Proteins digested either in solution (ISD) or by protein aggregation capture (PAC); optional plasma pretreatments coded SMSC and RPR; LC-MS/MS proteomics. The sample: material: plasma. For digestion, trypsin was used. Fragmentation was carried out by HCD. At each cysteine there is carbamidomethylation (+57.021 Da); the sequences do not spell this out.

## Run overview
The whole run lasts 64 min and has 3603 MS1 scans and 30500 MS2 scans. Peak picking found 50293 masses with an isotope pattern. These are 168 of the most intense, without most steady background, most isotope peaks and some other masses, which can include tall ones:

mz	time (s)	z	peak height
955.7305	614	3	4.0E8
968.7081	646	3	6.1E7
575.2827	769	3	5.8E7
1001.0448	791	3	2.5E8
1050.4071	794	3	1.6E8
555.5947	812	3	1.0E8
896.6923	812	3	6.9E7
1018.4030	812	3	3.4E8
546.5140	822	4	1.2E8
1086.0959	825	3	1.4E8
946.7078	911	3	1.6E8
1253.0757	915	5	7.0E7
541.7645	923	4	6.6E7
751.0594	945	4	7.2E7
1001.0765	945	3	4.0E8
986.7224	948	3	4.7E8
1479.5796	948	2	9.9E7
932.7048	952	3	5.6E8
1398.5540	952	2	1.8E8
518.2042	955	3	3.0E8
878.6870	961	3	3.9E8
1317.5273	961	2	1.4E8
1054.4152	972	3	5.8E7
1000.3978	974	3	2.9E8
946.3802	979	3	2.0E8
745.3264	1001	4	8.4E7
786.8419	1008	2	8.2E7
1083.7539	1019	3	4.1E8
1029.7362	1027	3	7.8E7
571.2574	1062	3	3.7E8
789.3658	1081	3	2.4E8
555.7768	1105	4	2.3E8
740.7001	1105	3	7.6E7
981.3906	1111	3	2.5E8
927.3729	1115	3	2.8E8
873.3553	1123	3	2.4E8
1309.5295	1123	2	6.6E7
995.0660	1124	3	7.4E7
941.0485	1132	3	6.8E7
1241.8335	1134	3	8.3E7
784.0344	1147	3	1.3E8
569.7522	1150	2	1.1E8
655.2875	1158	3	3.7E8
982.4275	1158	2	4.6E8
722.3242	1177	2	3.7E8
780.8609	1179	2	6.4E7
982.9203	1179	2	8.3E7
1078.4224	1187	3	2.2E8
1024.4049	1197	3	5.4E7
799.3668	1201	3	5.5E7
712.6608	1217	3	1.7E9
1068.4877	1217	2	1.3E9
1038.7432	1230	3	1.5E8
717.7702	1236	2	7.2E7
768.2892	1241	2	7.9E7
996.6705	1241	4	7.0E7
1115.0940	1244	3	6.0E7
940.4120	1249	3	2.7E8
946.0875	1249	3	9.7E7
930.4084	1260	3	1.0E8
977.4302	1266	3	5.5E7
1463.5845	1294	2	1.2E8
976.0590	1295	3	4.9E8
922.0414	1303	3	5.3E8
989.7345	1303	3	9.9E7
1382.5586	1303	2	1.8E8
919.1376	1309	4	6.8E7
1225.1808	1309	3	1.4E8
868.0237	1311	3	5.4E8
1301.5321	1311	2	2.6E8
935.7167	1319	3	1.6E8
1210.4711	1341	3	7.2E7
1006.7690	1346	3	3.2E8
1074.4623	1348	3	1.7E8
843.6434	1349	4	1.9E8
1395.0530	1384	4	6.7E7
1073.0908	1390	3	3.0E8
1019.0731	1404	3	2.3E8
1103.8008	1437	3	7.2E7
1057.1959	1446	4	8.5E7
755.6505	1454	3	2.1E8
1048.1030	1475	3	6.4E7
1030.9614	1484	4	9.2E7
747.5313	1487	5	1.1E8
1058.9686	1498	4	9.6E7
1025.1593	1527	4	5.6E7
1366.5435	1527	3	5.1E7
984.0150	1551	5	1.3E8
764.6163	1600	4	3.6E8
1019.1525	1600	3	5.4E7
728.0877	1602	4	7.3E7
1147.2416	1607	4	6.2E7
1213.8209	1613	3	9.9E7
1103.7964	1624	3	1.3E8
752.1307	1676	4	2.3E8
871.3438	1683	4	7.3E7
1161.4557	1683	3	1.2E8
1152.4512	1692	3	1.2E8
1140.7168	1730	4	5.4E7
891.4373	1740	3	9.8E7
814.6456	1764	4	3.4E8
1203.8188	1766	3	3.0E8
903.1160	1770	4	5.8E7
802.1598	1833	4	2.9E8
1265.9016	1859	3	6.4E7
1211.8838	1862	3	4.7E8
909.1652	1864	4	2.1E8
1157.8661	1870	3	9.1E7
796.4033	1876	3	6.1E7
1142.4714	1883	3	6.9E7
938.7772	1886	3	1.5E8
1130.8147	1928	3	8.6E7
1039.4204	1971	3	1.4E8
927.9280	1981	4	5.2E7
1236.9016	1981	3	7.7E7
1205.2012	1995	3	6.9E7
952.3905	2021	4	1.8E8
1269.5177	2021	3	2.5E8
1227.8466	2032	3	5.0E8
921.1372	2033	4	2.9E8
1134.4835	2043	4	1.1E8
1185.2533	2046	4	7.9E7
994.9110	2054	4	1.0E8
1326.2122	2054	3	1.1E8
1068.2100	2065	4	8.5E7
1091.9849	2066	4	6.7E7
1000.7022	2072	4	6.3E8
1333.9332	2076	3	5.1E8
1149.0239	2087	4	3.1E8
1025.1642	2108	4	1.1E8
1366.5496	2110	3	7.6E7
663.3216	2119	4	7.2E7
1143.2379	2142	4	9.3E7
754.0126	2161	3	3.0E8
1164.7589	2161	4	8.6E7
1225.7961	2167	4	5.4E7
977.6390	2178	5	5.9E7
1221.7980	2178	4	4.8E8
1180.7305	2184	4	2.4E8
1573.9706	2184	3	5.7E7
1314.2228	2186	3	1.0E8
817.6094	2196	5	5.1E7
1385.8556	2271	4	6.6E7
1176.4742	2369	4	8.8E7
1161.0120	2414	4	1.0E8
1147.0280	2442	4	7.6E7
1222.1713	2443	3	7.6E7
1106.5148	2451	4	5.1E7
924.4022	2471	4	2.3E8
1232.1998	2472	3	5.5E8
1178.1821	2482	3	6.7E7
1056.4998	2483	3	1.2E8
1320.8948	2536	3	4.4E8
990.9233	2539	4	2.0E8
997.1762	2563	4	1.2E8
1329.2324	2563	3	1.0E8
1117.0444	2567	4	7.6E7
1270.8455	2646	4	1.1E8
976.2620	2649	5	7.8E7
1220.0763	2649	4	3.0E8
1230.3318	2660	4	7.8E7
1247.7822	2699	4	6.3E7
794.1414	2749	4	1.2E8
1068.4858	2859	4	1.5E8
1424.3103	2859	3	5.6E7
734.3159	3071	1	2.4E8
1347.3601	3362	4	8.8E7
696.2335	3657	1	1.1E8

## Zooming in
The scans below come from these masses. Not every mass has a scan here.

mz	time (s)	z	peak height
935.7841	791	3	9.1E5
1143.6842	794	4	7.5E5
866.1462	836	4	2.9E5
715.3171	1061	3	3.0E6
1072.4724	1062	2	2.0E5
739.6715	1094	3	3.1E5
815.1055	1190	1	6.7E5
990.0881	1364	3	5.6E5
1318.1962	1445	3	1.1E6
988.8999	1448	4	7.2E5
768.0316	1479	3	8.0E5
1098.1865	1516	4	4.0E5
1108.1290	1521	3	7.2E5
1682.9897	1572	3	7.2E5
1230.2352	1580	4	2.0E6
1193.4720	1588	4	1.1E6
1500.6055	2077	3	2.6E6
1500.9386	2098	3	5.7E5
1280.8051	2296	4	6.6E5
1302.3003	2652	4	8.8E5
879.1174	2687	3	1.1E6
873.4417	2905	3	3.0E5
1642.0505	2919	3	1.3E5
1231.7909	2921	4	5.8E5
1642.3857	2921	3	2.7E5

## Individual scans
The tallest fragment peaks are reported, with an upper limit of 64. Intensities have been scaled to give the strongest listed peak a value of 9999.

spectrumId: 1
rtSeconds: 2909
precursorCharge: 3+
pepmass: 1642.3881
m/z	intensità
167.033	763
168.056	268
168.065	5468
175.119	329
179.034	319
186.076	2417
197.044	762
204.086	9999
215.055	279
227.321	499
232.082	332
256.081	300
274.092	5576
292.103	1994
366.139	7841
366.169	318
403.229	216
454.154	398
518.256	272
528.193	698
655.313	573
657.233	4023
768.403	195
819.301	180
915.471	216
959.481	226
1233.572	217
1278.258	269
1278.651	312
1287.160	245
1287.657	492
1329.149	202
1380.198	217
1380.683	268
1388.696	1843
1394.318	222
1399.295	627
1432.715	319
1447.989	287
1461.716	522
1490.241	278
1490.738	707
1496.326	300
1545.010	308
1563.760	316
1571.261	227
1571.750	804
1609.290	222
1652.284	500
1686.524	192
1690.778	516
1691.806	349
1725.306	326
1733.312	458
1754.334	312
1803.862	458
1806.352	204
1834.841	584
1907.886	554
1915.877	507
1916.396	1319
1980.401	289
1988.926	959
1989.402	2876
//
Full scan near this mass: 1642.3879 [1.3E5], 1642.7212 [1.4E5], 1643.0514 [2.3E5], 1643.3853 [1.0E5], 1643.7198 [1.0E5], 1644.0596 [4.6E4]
Marked peaks: 175.119 y1; 403.229 y3; 518.256 y4; 655.313 y5; 768.403 y6; 915.471 y7; 1432.715 y12; 1690.778 y14; 1803.862 y15; 168.065 HexNAc-2H2O oxonium; 186.076 HexNAc-H2O oxonium; 204.086 HexNAc oxonium; 274.092 NeuAc-H2O oxonium; 292.103 NeuAc oxonium; 366.139 HexHexNAc oxonium; 528.193 Hex2HexNAc oxonium; 657.233 HexHexNAcNeuAc oxonium; 1287.160 Y0++; 1388.696 Y1++; 1461.716 Y1+Fuc++; 1490.241 Y2++; 1571.261 Y3++; 1652.284 Y4++; 1733.312 Y5++; 1287.657 Y0++ 13C; 1490.738 Y2++ 13C; 1571.750 Y3++ 13C
Ranked matches:
#1 VTQN(+2350.83)LTLIEESLTSEFIHDIDR as its M+1 isotope: 0.90

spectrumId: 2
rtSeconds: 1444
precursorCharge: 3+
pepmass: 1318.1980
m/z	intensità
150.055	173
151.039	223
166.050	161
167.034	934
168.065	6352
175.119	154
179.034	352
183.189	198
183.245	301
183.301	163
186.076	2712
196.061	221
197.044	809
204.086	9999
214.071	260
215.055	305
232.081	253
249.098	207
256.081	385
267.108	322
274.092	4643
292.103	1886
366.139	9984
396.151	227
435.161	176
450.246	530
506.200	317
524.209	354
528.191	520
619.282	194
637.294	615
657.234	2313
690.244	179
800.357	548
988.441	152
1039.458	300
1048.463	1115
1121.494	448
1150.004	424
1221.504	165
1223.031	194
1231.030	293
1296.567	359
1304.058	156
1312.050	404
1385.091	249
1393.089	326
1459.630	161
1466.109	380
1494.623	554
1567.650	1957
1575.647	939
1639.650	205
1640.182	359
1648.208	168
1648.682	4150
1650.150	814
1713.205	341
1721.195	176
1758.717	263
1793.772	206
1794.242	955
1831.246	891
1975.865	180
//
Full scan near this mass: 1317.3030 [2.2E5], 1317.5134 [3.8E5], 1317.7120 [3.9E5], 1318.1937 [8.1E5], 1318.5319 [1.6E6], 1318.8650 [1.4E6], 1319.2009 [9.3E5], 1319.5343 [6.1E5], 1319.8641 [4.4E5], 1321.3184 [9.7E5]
Marked peaks: 175.119 y1; 450.246 y3; 267.108 b2; 396.151 b3; 524.209 b5; 637.294 b6; 800.357 b7; 249.098 b2-H2O; 435.161 b4-H2O; 506.200 b5-H2O; 619.282 b6-H2O; 168.065 HexNAc-2H2O oxonium; 186.076 HexNAc-H2O oxonium; 204.086 HexNAc oxonium; 274.092 NeuAc-H2O oxonium; 292.103 NeuAc oxonium; 366.139 HexHexNAc oxonium; 528.191 Hex2HexNAc oxonium; 657.234 HexHexNAcNeuAc oxonium; 1048.463 Y1++; 1121.494 Y1+Fuc++; 1150.004 Y2++; 1223.031 Y2+Fuc++; 1231.030 Y3++; 1312.050 Y4++; 1393.089 Y5++
Ranked matches:
#1 EHEGAIYPDN(+2059.73)TTDFQR: 0.90

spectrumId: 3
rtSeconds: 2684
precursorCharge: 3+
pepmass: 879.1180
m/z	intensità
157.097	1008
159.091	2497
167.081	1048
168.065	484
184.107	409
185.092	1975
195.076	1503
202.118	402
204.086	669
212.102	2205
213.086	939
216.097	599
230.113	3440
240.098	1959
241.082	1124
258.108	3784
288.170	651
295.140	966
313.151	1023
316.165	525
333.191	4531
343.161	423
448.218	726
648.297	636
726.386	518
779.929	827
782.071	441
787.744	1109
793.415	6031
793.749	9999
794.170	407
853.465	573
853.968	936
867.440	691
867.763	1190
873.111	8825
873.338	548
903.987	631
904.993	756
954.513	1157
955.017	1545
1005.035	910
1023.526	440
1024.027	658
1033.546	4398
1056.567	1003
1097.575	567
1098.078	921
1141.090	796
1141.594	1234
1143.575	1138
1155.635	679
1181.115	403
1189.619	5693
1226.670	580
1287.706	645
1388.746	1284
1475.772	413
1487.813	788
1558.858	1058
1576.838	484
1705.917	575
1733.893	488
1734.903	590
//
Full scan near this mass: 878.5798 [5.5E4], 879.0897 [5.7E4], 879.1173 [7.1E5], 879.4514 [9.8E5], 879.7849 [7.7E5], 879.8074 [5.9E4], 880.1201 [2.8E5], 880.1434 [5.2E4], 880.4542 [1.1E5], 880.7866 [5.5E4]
Marked peaks: 333.191 y2; 448.218 y3; 648.297 y5; 1287.706 y11; 1388.746 y12; 1487.813 y13; 1558.858 y14; 779.929 y14++; 1705.917 y15; 853.465 y15++; 903.987 y16++; 954.513 y17++; 1005.035 y18++; 1033.546 y19++; 1097.575 y20++; 1141.090 y21++; 1189.619 y22++; 793.415 y22+++; 258.108 b2; 316.165 y2-NH3; 216.097 y3-NH3++; 1181.115 y22-NH3++; 240.098 b2-H2O; 241.082 b2-NH3; 230.113 a2; 873.111 parent-H2O+++; 157.097 PS-CO internal; 167.081 PS-H2O internal; 185.092 PS internal; 295.140 PSQ-H2O internal; 313.151 PSQ internal; 159.091 imm. W; 793.749 y22+++ 13C; 853.968 y15++ 13C; 955.017 y17++ 13C; 1098.078 y20++ 13C; 1141.594 y21++ 13C
Ranked matches:
#1 QEPSQGTTTFAVTSILRVAAEDWK: 0.99

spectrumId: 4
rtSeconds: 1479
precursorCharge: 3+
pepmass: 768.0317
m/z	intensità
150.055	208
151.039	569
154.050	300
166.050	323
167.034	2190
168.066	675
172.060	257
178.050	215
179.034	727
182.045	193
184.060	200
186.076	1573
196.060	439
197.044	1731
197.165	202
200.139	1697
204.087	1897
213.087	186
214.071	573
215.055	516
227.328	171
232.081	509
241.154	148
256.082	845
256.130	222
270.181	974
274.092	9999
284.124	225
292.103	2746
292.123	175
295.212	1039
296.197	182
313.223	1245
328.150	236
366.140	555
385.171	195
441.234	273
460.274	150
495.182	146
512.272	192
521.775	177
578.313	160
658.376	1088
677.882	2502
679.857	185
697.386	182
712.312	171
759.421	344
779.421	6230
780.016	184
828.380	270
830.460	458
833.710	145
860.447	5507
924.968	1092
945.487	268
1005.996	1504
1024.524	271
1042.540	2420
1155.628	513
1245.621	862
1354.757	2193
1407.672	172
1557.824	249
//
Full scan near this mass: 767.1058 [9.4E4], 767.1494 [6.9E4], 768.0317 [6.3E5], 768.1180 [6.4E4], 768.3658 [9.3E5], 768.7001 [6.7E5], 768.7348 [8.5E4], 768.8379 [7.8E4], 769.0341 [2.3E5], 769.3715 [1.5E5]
Marked peaks: 460.274 y4; 658.376 y6; 759.421 y7; 830.460 y8; 945.487 y9; 1042.540 y10; 521.775 y10++; 1155.628 y11; 578.313 y11++; 200.139 b2; 313.223 b3; 697.386 b7; 1024.524 b10; 295.212 b3-H2O; 296.197 b3-NH3; 168.066 HexNAc-2H2O oxonium; 186.076 HexNAc-H2O oxonium; 204.087 HexNAc oxonium; 274.092 NeuAc-H2O oxonium; 292.103 NeuAc oxonium; 366.140 HexHexNAc oxonium; 677.882 Y0++; 779.421 Y1++; 1354.757 Y0; 1557.824 Y1; 213.087 PD internal; 284.124 PDA internal; 328.150 PTE internal; 385.171 PDAT internal; 441.234 PTEL internal; 512.272 PTELA internal
Ranked matches:
#1 AKLPDATPTELAK plus O-linked sugar of composition HexNAc1Hex1NeuAc2 (+947.323 Da), site not determined: 0.90

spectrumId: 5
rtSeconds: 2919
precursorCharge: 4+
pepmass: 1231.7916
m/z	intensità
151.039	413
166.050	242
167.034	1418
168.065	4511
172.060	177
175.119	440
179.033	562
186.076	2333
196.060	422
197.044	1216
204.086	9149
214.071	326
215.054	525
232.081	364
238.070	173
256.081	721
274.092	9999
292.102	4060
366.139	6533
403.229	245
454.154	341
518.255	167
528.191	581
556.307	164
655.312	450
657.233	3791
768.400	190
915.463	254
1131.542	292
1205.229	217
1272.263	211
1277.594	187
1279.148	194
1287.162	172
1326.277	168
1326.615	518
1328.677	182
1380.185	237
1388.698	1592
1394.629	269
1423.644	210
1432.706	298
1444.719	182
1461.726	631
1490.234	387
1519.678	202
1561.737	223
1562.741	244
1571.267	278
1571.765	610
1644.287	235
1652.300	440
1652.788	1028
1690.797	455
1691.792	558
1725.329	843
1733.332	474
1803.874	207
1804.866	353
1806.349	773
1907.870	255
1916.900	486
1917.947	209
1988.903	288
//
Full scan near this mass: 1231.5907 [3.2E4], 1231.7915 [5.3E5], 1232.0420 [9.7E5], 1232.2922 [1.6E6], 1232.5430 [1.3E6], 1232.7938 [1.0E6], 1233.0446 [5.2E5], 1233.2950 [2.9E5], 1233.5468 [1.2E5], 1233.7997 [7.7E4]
Marked peaks: 175.119 y1; 403.229 y3; 518.255 y4; 655.312 y5; 768.400 y6; 915.463 y7; 1131.542 y9; 1432.706 y12; 1561.737 y13; 1690.797 y14; 1803.874 y15; 556.307 b5; 168.065 HexNAc-2H2O oxonium; 186.076 HexNAc-H2O oxonium; 204.086 HexNAc oxonium; 274.092 NeuAc-H2O oxonium; 292.102 NeuAc oxonium; 366.139 HexHexNAc oxonium; 528.191 Hex2HexNAc oxonium; 657.233 HexHexNAcNeuAc oxonium; 1287.162 Y0++; 1388.698 Y1++; 1461.726 Y1+Fuc++; 1490.234 Y2++; 1571.267 Y3++; 1652.300 Y4++; 1562.741 y13 13C; 1571.765 Y3++ 13C; 1652.788 Y4++ 13C; 1691.792 y14 13C; 1804.866 y15 13C
Ranked matches:
#1 VTQN(+2350.83)LTLIEESLTSEFIHDIDR: 0.90

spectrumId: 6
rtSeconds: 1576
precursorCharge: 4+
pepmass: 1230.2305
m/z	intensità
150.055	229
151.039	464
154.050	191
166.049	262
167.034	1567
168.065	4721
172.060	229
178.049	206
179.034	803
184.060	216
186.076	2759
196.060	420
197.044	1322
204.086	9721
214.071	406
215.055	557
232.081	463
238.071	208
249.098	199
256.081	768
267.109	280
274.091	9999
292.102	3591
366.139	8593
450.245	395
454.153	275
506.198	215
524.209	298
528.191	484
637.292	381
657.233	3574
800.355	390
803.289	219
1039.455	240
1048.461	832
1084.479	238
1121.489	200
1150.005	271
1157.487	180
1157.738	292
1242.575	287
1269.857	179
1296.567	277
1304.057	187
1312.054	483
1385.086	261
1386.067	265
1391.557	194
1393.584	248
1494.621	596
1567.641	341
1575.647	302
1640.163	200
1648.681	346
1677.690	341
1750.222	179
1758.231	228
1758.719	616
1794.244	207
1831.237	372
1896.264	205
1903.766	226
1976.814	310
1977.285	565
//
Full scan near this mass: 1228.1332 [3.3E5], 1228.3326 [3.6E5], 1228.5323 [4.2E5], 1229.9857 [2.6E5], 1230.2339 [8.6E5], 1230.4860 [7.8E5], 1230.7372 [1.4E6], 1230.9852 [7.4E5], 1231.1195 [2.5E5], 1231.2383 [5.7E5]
Marked peaks: 450.245 y3; 267.109 b2; 524.209 b5; 637.292 b6; 800.355 b7; 249.098 b2-H2O; 506.198 b5-H2O; 168.065 HexNAc-2H2O oxonium; 186.076 HexNAc-H2O oxonium; 204.086 HexNAc oxonium; 274.091 NeuAc-H2O oxonium; 292.102 NeuAc oxonium; 366.139 HexHexNAc oxonium; 528.191 Hex2HexNAc oxonium; 657.233 HexHexNAcNeuAc oxonium; 1048.461 Y1++; 1121.489 Y1+Fuc++; 1150.005 Y2++; 1312.054 Y4++
Ranked matches:
#1 EHEGAIYPDNTTDFQR with an N-glycan of about 3024 Da, composition not settled, taking the precursor as the M+1 isotope peak: 0.90

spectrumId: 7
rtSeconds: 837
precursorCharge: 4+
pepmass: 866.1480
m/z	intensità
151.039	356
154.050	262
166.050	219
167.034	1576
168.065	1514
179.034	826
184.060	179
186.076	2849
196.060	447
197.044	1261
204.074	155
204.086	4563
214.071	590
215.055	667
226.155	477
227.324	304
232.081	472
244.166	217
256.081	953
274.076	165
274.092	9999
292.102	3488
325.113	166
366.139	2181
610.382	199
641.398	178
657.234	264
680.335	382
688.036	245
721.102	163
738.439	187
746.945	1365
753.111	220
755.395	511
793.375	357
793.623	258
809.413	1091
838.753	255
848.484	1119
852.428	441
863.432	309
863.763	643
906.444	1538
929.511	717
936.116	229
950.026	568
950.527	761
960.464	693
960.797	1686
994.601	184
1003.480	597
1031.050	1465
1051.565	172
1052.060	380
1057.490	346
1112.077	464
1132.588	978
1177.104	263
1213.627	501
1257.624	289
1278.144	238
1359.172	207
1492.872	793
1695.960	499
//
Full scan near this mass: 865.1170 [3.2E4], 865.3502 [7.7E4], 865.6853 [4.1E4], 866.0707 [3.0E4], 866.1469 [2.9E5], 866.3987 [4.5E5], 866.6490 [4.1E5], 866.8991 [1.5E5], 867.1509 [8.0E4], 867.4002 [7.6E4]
Marked peaks: nothing assigned
Ranked matches: no reliable match

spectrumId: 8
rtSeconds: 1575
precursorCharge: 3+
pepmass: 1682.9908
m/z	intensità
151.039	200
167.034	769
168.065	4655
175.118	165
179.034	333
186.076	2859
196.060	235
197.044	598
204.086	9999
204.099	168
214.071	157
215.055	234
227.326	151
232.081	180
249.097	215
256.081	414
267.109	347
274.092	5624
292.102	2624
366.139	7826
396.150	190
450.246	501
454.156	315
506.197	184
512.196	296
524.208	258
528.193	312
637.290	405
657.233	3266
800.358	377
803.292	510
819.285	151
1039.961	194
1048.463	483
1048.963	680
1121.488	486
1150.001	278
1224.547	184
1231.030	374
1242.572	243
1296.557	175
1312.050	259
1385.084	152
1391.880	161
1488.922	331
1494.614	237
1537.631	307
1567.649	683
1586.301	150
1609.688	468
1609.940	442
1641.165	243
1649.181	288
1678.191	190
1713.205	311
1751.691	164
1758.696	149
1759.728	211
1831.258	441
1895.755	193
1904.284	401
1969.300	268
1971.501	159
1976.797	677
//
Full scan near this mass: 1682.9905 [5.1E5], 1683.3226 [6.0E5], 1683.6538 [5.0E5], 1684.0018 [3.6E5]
Marked peaks: 175.118 y1; 450.246 y3; 267.109 b2; 396.150 b3; 524.208 b5; 637.290 b6; 800.358 b7; 1609.688 y14-NH3; 249.097 b2-H2O; 506.197 b5-H2O; 168.065 HexNAc-2H2O oxonium; 186.076 HexNAc-H2O oxonium; 204.086 HexNAc oxonium; 274.092 NeuAc-H2O oxonium; 292.102 NeuAc oxonium; 366.139 HexHexNAc oxonium; 512.196 HexHexNAcFuc oxonium; 528.193 Hex2HexNAc oxonium; 657.233 HexHexNAcNeuAc oxonium; 1048.463 Y1++; 1121.488 Y1+Fuc++; 1150.001 Y2++; 1231.030 Y3++; 1312.050 Y4++; 1048.963 Y1++ 13C
Ranked matches:
#1 EHEGAIYPDNTTDFQR carrying about 3153 Da of N-glycan of unsettled composition, taking the precursor as the M+1 isotope peak: 0.90

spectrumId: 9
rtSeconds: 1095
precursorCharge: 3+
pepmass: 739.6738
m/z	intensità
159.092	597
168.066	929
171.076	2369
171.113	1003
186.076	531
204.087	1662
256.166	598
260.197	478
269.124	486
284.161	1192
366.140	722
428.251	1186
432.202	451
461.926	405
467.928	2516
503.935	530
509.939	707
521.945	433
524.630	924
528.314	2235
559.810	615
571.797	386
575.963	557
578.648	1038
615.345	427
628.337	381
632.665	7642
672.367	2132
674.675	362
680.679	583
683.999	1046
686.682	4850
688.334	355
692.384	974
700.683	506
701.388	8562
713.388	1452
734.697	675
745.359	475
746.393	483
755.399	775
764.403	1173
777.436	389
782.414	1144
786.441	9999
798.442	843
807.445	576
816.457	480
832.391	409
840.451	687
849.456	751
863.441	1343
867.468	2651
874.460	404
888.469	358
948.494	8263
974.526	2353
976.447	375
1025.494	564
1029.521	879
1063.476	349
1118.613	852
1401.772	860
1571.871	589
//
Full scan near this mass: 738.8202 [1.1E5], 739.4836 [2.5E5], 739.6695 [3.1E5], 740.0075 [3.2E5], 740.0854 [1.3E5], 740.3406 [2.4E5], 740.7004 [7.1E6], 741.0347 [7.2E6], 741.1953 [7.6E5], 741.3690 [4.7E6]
Marked peaks: 688.334 y7; 745.359 y8; 832.391 y9; 976.447 y11; 1063.476 y12; 159.092 imm. W
Ranked matches:
#1 PRNPSSAGSWNSGSSGPGSTGNR: 0.60

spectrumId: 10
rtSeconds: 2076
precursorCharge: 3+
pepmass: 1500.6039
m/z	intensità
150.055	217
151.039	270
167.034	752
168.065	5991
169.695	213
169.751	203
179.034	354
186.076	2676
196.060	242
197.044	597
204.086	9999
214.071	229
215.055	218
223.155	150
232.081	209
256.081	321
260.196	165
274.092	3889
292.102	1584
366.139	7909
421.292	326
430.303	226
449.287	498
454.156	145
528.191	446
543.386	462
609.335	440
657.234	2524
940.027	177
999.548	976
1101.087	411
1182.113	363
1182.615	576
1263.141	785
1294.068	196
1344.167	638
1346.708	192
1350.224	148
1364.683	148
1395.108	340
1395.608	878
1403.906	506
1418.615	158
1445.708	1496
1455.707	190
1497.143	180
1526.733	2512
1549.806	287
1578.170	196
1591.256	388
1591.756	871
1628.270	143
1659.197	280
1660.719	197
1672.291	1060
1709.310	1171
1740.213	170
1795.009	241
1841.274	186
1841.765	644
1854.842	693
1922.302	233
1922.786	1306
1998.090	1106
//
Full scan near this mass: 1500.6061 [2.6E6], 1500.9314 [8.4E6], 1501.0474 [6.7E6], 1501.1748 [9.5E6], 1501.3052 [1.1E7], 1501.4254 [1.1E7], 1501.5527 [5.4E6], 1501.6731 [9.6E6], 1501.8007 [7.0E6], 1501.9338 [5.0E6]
Marked peaks: nothing assigned
Ranked matches: no reliable match

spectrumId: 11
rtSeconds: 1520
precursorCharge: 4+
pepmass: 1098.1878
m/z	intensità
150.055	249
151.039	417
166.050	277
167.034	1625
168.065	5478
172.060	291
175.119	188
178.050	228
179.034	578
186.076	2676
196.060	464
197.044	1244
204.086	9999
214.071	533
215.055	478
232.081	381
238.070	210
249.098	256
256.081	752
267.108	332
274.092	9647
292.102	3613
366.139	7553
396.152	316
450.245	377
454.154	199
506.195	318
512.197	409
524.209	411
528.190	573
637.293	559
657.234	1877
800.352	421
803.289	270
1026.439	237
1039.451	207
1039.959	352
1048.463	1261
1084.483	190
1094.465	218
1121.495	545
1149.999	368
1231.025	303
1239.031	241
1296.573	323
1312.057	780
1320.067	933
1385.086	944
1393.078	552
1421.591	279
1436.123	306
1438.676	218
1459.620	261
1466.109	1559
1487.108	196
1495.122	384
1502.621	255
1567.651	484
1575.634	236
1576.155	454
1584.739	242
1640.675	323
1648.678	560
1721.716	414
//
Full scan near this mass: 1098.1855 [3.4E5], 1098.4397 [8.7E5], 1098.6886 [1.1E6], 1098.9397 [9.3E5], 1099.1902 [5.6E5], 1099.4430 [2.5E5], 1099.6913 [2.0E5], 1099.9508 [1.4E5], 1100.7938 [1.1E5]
Marked peaks: 175.119 y1; 450.245 y3; 267.108 b2; 396.152 b3; 524.209 b5; 637.293 b6; 800.352 b7; 249.098 b2-H2O; 506.195 b5-H2O; 168.065 HexNAc-2H2O oxonium; 186.076 HexNAc-H2O oxonium; 204.086 HexNAc oxonium; 366.139 HexHexNAc oxonium; 512.197 HexHexNAcFuc oxonium; 528.190 Hex2HexNAc oxonium; 1048.463 Y1++; 1121.495 Y1+Fuc++; 1149.999 Y2++; 1231.025 Y3++; 1312.057 Y4++; 1393.078 Y5++
Ranked matches:
#1 EHEGAIYPDNTTDFQR carrying about 2497 Da of N-glycan of unsettled composition: 0.90

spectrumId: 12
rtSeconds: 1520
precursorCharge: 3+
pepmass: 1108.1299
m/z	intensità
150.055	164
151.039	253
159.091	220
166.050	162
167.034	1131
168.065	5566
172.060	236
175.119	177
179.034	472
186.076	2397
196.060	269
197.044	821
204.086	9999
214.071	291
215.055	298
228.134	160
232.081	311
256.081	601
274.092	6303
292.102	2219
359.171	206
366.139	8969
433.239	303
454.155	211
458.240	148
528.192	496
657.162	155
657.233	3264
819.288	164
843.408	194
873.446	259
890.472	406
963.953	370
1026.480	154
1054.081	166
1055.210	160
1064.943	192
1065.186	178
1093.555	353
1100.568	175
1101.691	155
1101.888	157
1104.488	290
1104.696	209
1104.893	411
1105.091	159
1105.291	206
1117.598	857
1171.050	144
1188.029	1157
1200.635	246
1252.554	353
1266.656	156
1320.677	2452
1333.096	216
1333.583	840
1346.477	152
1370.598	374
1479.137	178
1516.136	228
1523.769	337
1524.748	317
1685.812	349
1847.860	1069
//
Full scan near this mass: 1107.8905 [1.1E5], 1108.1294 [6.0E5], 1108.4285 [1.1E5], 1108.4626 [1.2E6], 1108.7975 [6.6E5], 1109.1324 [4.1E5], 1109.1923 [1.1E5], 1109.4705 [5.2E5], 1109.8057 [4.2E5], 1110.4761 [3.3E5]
Marked peaks: 433.239 y4; 890.472 y8; 228.134 b2; 873.446 y8-NH3; 168.065 HexNAc-2H2O oxonium; 186.076 HexNAc-H2O oxonium; 204.086 HexNAc oxonium; 274.092 NeuAc-H2O oxonium; 292.102 NeuAc oxonium; 366.139 HexHexNAc oxonium; 528.192 Hex2HexNAc oxonium; 657.233 HexHexNAcNeuAc oxonium; 843.408 Y3++; 1117.598 Y0; 1320.677 Y1; 1523.769 Y2; 1685.812 Y3; 1847.860 Y4; 359.171 PFN internal; 458.240 PFNV internal
Ranked matches:
#1 VQPFN(+2204.77)VTQGK: 0.90

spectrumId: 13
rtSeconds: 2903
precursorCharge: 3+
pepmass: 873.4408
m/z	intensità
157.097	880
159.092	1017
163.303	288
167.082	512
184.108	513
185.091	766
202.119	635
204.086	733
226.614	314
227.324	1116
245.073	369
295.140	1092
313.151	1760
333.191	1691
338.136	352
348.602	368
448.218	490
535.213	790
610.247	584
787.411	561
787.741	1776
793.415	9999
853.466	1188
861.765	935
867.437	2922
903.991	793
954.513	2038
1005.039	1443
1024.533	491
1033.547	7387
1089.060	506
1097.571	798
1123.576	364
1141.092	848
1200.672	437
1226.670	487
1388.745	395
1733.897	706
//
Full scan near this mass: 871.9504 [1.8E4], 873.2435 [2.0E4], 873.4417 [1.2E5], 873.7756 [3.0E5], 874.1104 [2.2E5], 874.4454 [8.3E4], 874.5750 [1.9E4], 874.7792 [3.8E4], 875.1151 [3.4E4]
Compared with scan 3, the neutral mass is about 17.03 Da lighter. The peaks in common include that scan's y15++, y16++, y17++, y18++, y19++, y20++, y21++ and y22+++.
Marked peaks: 333.191 y2; 448.218 y3; 1200.672 y10; 1388.745 y12; 853.466 y15++; 903.991 y16++; 954.513 y17++; 1005.039 y18++; 1033.547 y19++; 1097.571 y20++; 1141.092 y21++; 793.415 y22+++; 338.136 b3; 610.247 b6; 1024.533 y19-H2O++; 1089.060 y20-NH3++; 535.213 b5-H2O; 867.437 parent-H2O+++; 157.097 PS-CO internal; 167.082 PS-H2O internal; 185.091 PS internal; 295.140 PSQ-H2O internal; 313.151 PSQ internal; 159.092 imm. W
Ranked matches:
#1 (-17.03)-QEPSQGTTTFAVTSILRVAAEDWK: 0.90

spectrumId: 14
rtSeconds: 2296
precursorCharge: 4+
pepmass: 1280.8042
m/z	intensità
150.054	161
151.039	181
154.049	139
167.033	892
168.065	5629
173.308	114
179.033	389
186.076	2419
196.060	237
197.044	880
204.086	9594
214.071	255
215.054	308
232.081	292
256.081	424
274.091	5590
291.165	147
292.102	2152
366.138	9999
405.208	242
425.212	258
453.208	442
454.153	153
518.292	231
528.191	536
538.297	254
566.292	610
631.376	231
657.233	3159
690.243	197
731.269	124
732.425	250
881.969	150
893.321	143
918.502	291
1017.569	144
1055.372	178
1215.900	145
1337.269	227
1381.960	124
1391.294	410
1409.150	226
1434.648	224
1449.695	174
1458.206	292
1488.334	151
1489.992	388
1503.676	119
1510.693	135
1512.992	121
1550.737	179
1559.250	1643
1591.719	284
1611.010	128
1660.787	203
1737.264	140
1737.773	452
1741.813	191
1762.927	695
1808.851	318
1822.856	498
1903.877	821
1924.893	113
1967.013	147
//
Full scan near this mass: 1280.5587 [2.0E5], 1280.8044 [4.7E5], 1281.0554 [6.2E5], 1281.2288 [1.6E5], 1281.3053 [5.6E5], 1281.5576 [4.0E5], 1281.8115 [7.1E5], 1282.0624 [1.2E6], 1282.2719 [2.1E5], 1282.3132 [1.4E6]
Marked peaks: nothing assigned
Ranked matches: no confident match

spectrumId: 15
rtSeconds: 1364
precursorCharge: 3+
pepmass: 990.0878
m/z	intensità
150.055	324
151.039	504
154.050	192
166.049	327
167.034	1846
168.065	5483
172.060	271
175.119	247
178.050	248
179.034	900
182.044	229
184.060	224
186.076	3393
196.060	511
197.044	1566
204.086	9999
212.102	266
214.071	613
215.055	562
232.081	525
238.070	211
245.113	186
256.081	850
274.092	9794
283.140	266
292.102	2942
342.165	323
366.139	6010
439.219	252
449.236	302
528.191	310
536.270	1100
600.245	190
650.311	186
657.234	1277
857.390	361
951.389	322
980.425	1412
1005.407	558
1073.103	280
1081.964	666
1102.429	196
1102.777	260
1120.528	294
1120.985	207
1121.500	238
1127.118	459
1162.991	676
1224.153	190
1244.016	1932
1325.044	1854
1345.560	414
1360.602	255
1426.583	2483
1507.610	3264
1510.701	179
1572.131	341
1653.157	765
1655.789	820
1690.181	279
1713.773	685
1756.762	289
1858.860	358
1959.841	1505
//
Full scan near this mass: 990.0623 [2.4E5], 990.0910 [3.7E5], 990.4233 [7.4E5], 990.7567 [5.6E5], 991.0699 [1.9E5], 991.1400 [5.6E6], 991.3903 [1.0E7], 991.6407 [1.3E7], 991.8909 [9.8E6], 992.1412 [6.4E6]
Marked peaks: nothing assigned
Ranked matches: no peptide assigned

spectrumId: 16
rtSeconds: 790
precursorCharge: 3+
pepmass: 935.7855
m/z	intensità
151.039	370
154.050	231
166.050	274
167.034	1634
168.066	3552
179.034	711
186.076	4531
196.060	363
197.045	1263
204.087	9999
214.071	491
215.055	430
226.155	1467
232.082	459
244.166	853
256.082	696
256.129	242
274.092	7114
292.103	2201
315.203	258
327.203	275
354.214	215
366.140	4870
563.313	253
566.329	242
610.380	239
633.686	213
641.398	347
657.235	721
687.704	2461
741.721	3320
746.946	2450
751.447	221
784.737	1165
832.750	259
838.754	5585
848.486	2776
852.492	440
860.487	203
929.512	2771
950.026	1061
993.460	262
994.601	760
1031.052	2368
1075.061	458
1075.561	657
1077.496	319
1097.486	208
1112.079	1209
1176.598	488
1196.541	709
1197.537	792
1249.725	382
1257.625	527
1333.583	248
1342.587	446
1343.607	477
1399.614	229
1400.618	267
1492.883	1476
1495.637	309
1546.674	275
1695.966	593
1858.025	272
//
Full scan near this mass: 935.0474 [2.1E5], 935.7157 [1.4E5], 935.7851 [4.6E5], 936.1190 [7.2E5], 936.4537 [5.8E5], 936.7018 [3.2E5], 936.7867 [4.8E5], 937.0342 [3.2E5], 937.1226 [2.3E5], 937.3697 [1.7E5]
Marked peaks: nothing assigned
Ranked matches: unidentified

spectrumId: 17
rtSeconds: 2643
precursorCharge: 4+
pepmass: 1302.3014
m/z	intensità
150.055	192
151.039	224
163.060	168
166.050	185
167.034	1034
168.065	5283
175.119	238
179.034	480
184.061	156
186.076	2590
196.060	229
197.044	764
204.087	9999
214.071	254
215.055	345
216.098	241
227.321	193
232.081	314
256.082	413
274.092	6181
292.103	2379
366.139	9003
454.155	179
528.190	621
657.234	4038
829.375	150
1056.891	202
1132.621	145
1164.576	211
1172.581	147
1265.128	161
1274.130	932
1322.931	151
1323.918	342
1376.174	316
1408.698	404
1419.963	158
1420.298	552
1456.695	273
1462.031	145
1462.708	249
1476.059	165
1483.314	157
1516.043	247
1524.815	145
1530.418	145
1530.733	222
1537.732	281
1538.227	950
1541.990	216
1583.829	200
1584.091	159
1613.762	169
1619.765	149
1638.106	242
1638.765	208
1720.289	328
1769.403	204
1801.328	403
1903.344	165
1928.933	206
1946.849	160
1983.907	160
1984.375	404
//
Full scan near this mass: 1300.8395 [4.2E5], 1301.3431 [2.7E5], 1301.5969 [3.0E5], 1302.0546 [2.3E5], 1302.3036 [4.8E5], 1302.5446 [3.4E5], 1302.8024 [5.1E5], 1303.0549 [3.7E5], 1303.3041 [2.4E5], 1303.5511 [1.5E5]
Marked peaks: nothing assigned
Ranked matches: no reliable match

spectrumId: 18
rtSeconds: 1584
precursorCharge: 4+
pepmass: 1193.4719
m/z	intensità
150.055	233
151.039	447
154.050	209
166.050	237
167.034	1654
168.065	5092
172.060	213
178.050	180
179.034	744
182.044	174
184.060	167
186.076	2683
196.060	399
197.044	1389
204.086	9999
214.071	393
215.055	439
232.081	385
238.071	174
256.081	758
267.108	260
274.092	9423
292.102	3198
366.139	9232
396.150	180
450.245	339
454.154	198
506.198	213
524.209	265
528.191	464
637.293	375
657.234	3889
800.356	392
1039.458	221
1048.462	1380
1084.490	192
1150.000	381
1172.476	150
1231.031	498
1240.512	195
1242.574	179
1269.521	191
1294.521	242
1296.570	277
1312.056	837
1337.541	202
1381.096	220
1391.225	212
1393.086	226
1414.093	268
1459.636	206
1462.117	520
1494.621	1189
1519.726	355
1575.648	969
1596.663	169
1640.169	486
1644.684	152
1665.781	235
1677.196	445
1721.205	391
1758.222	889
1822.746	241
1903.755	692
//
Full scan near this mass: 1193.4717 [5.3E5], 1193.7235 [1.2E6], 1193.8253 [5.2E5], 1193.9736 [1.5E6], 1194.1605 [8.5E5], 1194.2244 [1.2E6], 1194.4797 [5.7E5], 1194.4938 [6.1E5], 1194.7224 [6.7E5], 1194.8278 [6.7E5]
Marked peaks: 450.245 y3; 267.108 b2; 396.150 b3; 524.209 b5; 637.293 b6; 800.356 b7; 506.198 b5-H2O; 168.065 HexNAc-2H2O oxonium; 186.076 HexNAc-H2O oxonium; 204.086 HexNAc oxonium; 274.092 NeuAc-H2O oxonium; 292.102 NeuAc oxonium; 366.139 HexHexNAc oxonium; 528.191 Hex2HexNAc oxonium; 657.234 HexHexNAcNeuAc oxonium; 1048.462 Y1++; 1150.000 Y2++; 1231.031 Y3++; 1312.056 Y4++; 1393.086 Y5++
Ranked matches:
#1 EHEGAIYPDNTTDFQR plus an N-glycan near 2878 Da; its composition is open: 0.90

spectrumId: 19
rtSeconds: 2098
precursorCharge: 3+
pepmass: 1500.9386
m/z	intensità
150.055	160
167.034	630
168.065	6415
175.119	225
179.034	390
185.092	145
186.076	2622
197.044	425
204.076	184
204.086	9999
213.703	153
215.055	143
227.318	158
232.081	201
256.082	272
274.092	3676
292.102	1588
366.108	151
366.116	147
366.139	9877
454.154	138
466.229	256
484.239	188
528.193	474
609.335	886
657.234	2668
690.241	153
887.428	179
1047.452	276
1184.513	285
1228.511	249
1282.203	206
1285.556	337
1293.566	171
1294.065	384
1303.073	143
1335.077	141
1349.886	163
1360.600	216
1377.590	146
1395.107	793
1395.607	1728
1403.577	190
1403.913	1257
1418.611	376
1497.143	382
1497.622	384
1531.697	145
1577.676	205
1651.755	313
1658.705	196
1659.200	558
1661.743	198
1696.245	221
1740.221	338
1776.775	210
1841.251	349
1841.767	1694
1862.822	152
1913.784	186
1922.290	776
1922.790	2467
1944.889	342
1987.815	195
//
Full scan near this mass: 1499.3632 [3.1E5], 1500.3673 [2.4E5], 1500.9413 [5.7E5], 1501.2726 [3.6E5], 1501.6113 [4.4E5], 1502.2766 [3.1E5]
Marked peaks: 175.119 y1; 609.335 y5; 887.428 y7; 1047.452 y8; 1184.513 y9; 1418.611 y11; 1531.697 y12; 185.092 b2; 168.065 HexNAc-2H2O oxonium; 186.076 HexNAc-H2O oxonium; 204.086 HexNAc oxonium; 274.092 NeuAc-H2O oxonium; 292.102 NeuAc oxonium; 366.139 HexHexNAc oxonium; 528.193 Hex2HexNAc oxonium; 657.234 HexHexNAcNeuAc oxonium; 1293.566 Y0++; 1395.107 Y1++; 1577.676 Y3++; 1658.705 Y4++; 1294.065 Y0++ 13C; 1395.607 Y1++ 13C; 1659.200 Y4++ 13C
Ranked matches:
#1 SPYYN(+1913.68)VSDEISFHCYDGYTLR as its M+1 isotope: 0.90

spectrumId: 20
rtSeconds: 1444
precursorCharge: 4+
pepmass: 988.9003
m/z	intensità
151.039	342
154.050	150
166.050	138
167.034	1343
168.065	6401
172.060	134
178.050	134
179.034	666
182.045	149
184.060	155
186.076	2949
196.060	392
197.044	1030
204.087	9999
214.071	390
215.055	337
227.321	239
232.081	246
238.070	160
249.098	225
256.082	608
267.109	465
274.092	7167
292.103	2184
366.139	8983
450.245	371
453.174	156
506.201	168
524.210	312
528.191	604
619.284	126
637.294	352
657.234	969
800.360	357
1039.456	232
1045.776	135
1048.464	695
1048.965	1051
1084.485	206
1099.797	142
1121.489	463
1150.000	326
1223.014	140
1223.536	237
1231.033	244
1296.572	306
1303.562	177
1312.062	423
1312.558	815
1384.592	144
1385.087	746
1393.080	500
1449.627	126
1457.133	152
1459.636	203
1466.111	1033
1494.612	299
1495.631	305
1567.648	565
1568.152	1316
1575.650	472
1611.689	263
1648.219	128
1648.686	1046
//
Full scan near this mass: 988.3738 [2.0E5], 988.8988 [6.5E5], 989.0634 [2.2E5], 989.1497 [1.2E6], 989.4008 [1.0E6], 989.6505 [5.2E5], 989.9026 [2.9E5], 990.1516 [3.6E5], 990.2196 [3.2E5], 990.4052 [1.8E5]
Marked peaks: 450.245 y3; 267.109 b2; 453.174 b4; 524.210 b5; 637.294 b6; 800.360 b7; 249.098 b2-H2O; 506.201 b5-H2O; 619.284 b6-H2O; 168.065 HexNAc-2H2O oxonium; 186.076 HexNAc-H2O oxonium; 204.087 HexNAc oxonium; 274.092 NeuAc-H2O oxonium; 292.103 NeuAc oxonium; 366.139 HexHexNAc oxonium; 528.191 Hex2HexNAc oxonium; 657.234 HexHexNAcNeuAc oxonium; 1048.464 Y1++; 1121.489 Y1+Fuc++; 1150.000 Y2++; 1231.033 Y3++; 1312.062 Y4++; 1393.080 Y5++; 1048.965 Y1++ 13C; 1312.558 Y4++ 13C
Ranked matches:
#1 EHEGAIYPDN(+2059.73)TTDFQR: 0.90

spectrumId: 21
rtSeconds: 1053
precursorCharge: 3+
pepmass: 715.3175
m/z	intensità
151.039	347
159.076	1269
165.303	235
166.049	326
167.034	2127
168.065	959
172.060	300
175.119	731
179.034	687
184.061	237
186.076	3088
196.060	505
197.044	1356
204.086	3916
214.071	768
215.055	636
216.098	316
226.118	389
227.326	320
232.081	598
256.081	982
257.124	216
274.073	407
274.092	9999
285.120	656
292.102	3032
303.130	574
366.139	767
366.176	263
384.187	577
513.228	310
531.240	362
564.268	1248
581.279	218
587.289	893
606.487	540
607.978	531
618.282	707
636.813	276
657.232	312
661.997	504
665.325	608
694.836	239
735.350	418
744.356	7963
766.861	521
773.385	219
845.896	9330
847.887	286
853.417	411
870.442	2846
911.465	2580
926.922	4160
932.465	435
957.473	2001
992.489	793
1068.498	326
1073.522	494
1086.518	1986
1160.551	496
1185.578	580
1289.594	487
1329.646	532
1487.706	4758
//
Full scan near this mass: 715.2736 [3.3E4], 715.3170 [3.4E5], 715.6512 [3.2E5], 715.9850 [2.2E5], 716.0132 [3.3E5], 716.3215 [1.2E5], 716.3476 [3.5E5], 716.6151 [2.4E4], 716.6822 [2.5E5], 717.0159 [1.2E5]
Marked peaks: 175.119 y1; 587.289 y5; 773.385 y7; 870.442 y8; 957.473 y9; 1086.518 y10; 1185.578 y11; 636.813 y12++; 1329.646 y13; 665.325 y13++; 159.076 b2; 216.098 b3; 303.130 b4; 531.240 b6; 853.417 y8-NH3; 1068.498 y10-H2O; 285.120 b4-H2O; 384.187 b5-H2O; 513.228 b6-H2O; 168.065 HexNAc-2H2O oxonium; 186.076 HexNAc-H2O oxonium; 204.086 HexNAc oxonium; 274.092 NeuAc-H2O oxonium; 292.102 NeuAc oxonium; 366.139 HexHexNAc oxonium; 564.268 Y1+++; 657.232 HexHexNAcNeuAc oxonium; 744.356 Y0++; 845.896 Y1++; 1487.706 Y0
Ranked matches:
#1 SAGSVESPSVSSTHR plus O-linked sugar of composition HexNAc1Hex1NeuAc1 (+656.228 Da), site not determined: 0.90

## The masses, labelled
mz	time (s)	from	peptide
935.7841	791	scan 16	unknown
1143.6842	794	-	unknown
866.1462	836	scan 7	unknown
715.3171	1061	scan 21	SAGSVESPSVSSTHR, carrying O-linked sugar of composition HexNAc1Hex1NeuAc1 (+656.228 Da) at an undetermined site
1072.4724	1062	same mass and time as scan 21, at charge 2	SAGSVESPSVSSTHR + O-linked sugar of composition HexNAc1Hex1NeuAc1 (+656.228 Da) (site open)
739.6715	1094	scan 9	PRNPSSAGSWNSGSSGPGSTGNR (uncertain)
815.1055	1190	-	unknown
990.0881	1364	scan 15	unknown
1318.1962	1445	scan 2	EHEGAIYPDN(+2059.73)TTDFQR
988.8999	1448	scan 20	EHEGAIYPDN(+2059.73)TTDFQR
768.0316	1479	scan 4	AKLPDATPTELAK plus O-linked sugar of composition HexNAc1Hex1NeuAc2 (+947.323 Da), site not determined
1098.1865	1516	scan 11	EHEGAIYPDNTTDFQR plus an N-glycan near 2497 Da; its composition is open
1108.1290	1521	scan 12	VQPFN(+2204.77)VTQGK
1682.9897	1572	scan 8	EHEGAIYPDNTTDFQR, glycosylated (about 3153 Da of glycan, composition uncertain), taking the precursor as the M+1 isotope peak
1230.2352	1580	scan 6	EHEGAIYPDNTTDFQR carrying about 3024 Da of N-glycan of unsettled composition, taking the precursor as the M+1 isotope peak
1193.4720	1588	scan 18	EHEGAIYPDNTTDFQR, glycosylated (about 2878 Da of glycan, composition uncertain)
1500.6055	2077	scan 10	unknown
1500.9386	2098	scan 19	SPYYN(+1913.68)VSDEISFHCYDGYTLR as its M+1 isotope
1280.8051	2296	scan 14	unknown
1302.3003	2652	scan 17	unknown
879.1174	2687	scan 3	QEPSQGTTTFAVTSILRVAAEDWK
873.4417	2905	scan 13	(-17.03)-QEPSQGTTTFAVTSILRVAAEDWK
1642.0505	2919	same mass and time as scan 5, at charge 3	VTQN(+2350.83)LTLIEESLTSEFIHDIDR
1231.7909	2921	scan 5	VTQN(+2350.83)LTLIEESLTSEFIHDIDR
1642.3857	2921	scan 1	VTQN(+2350.83)LTLIEESLTSEFIHDIDR as its M+1 isotope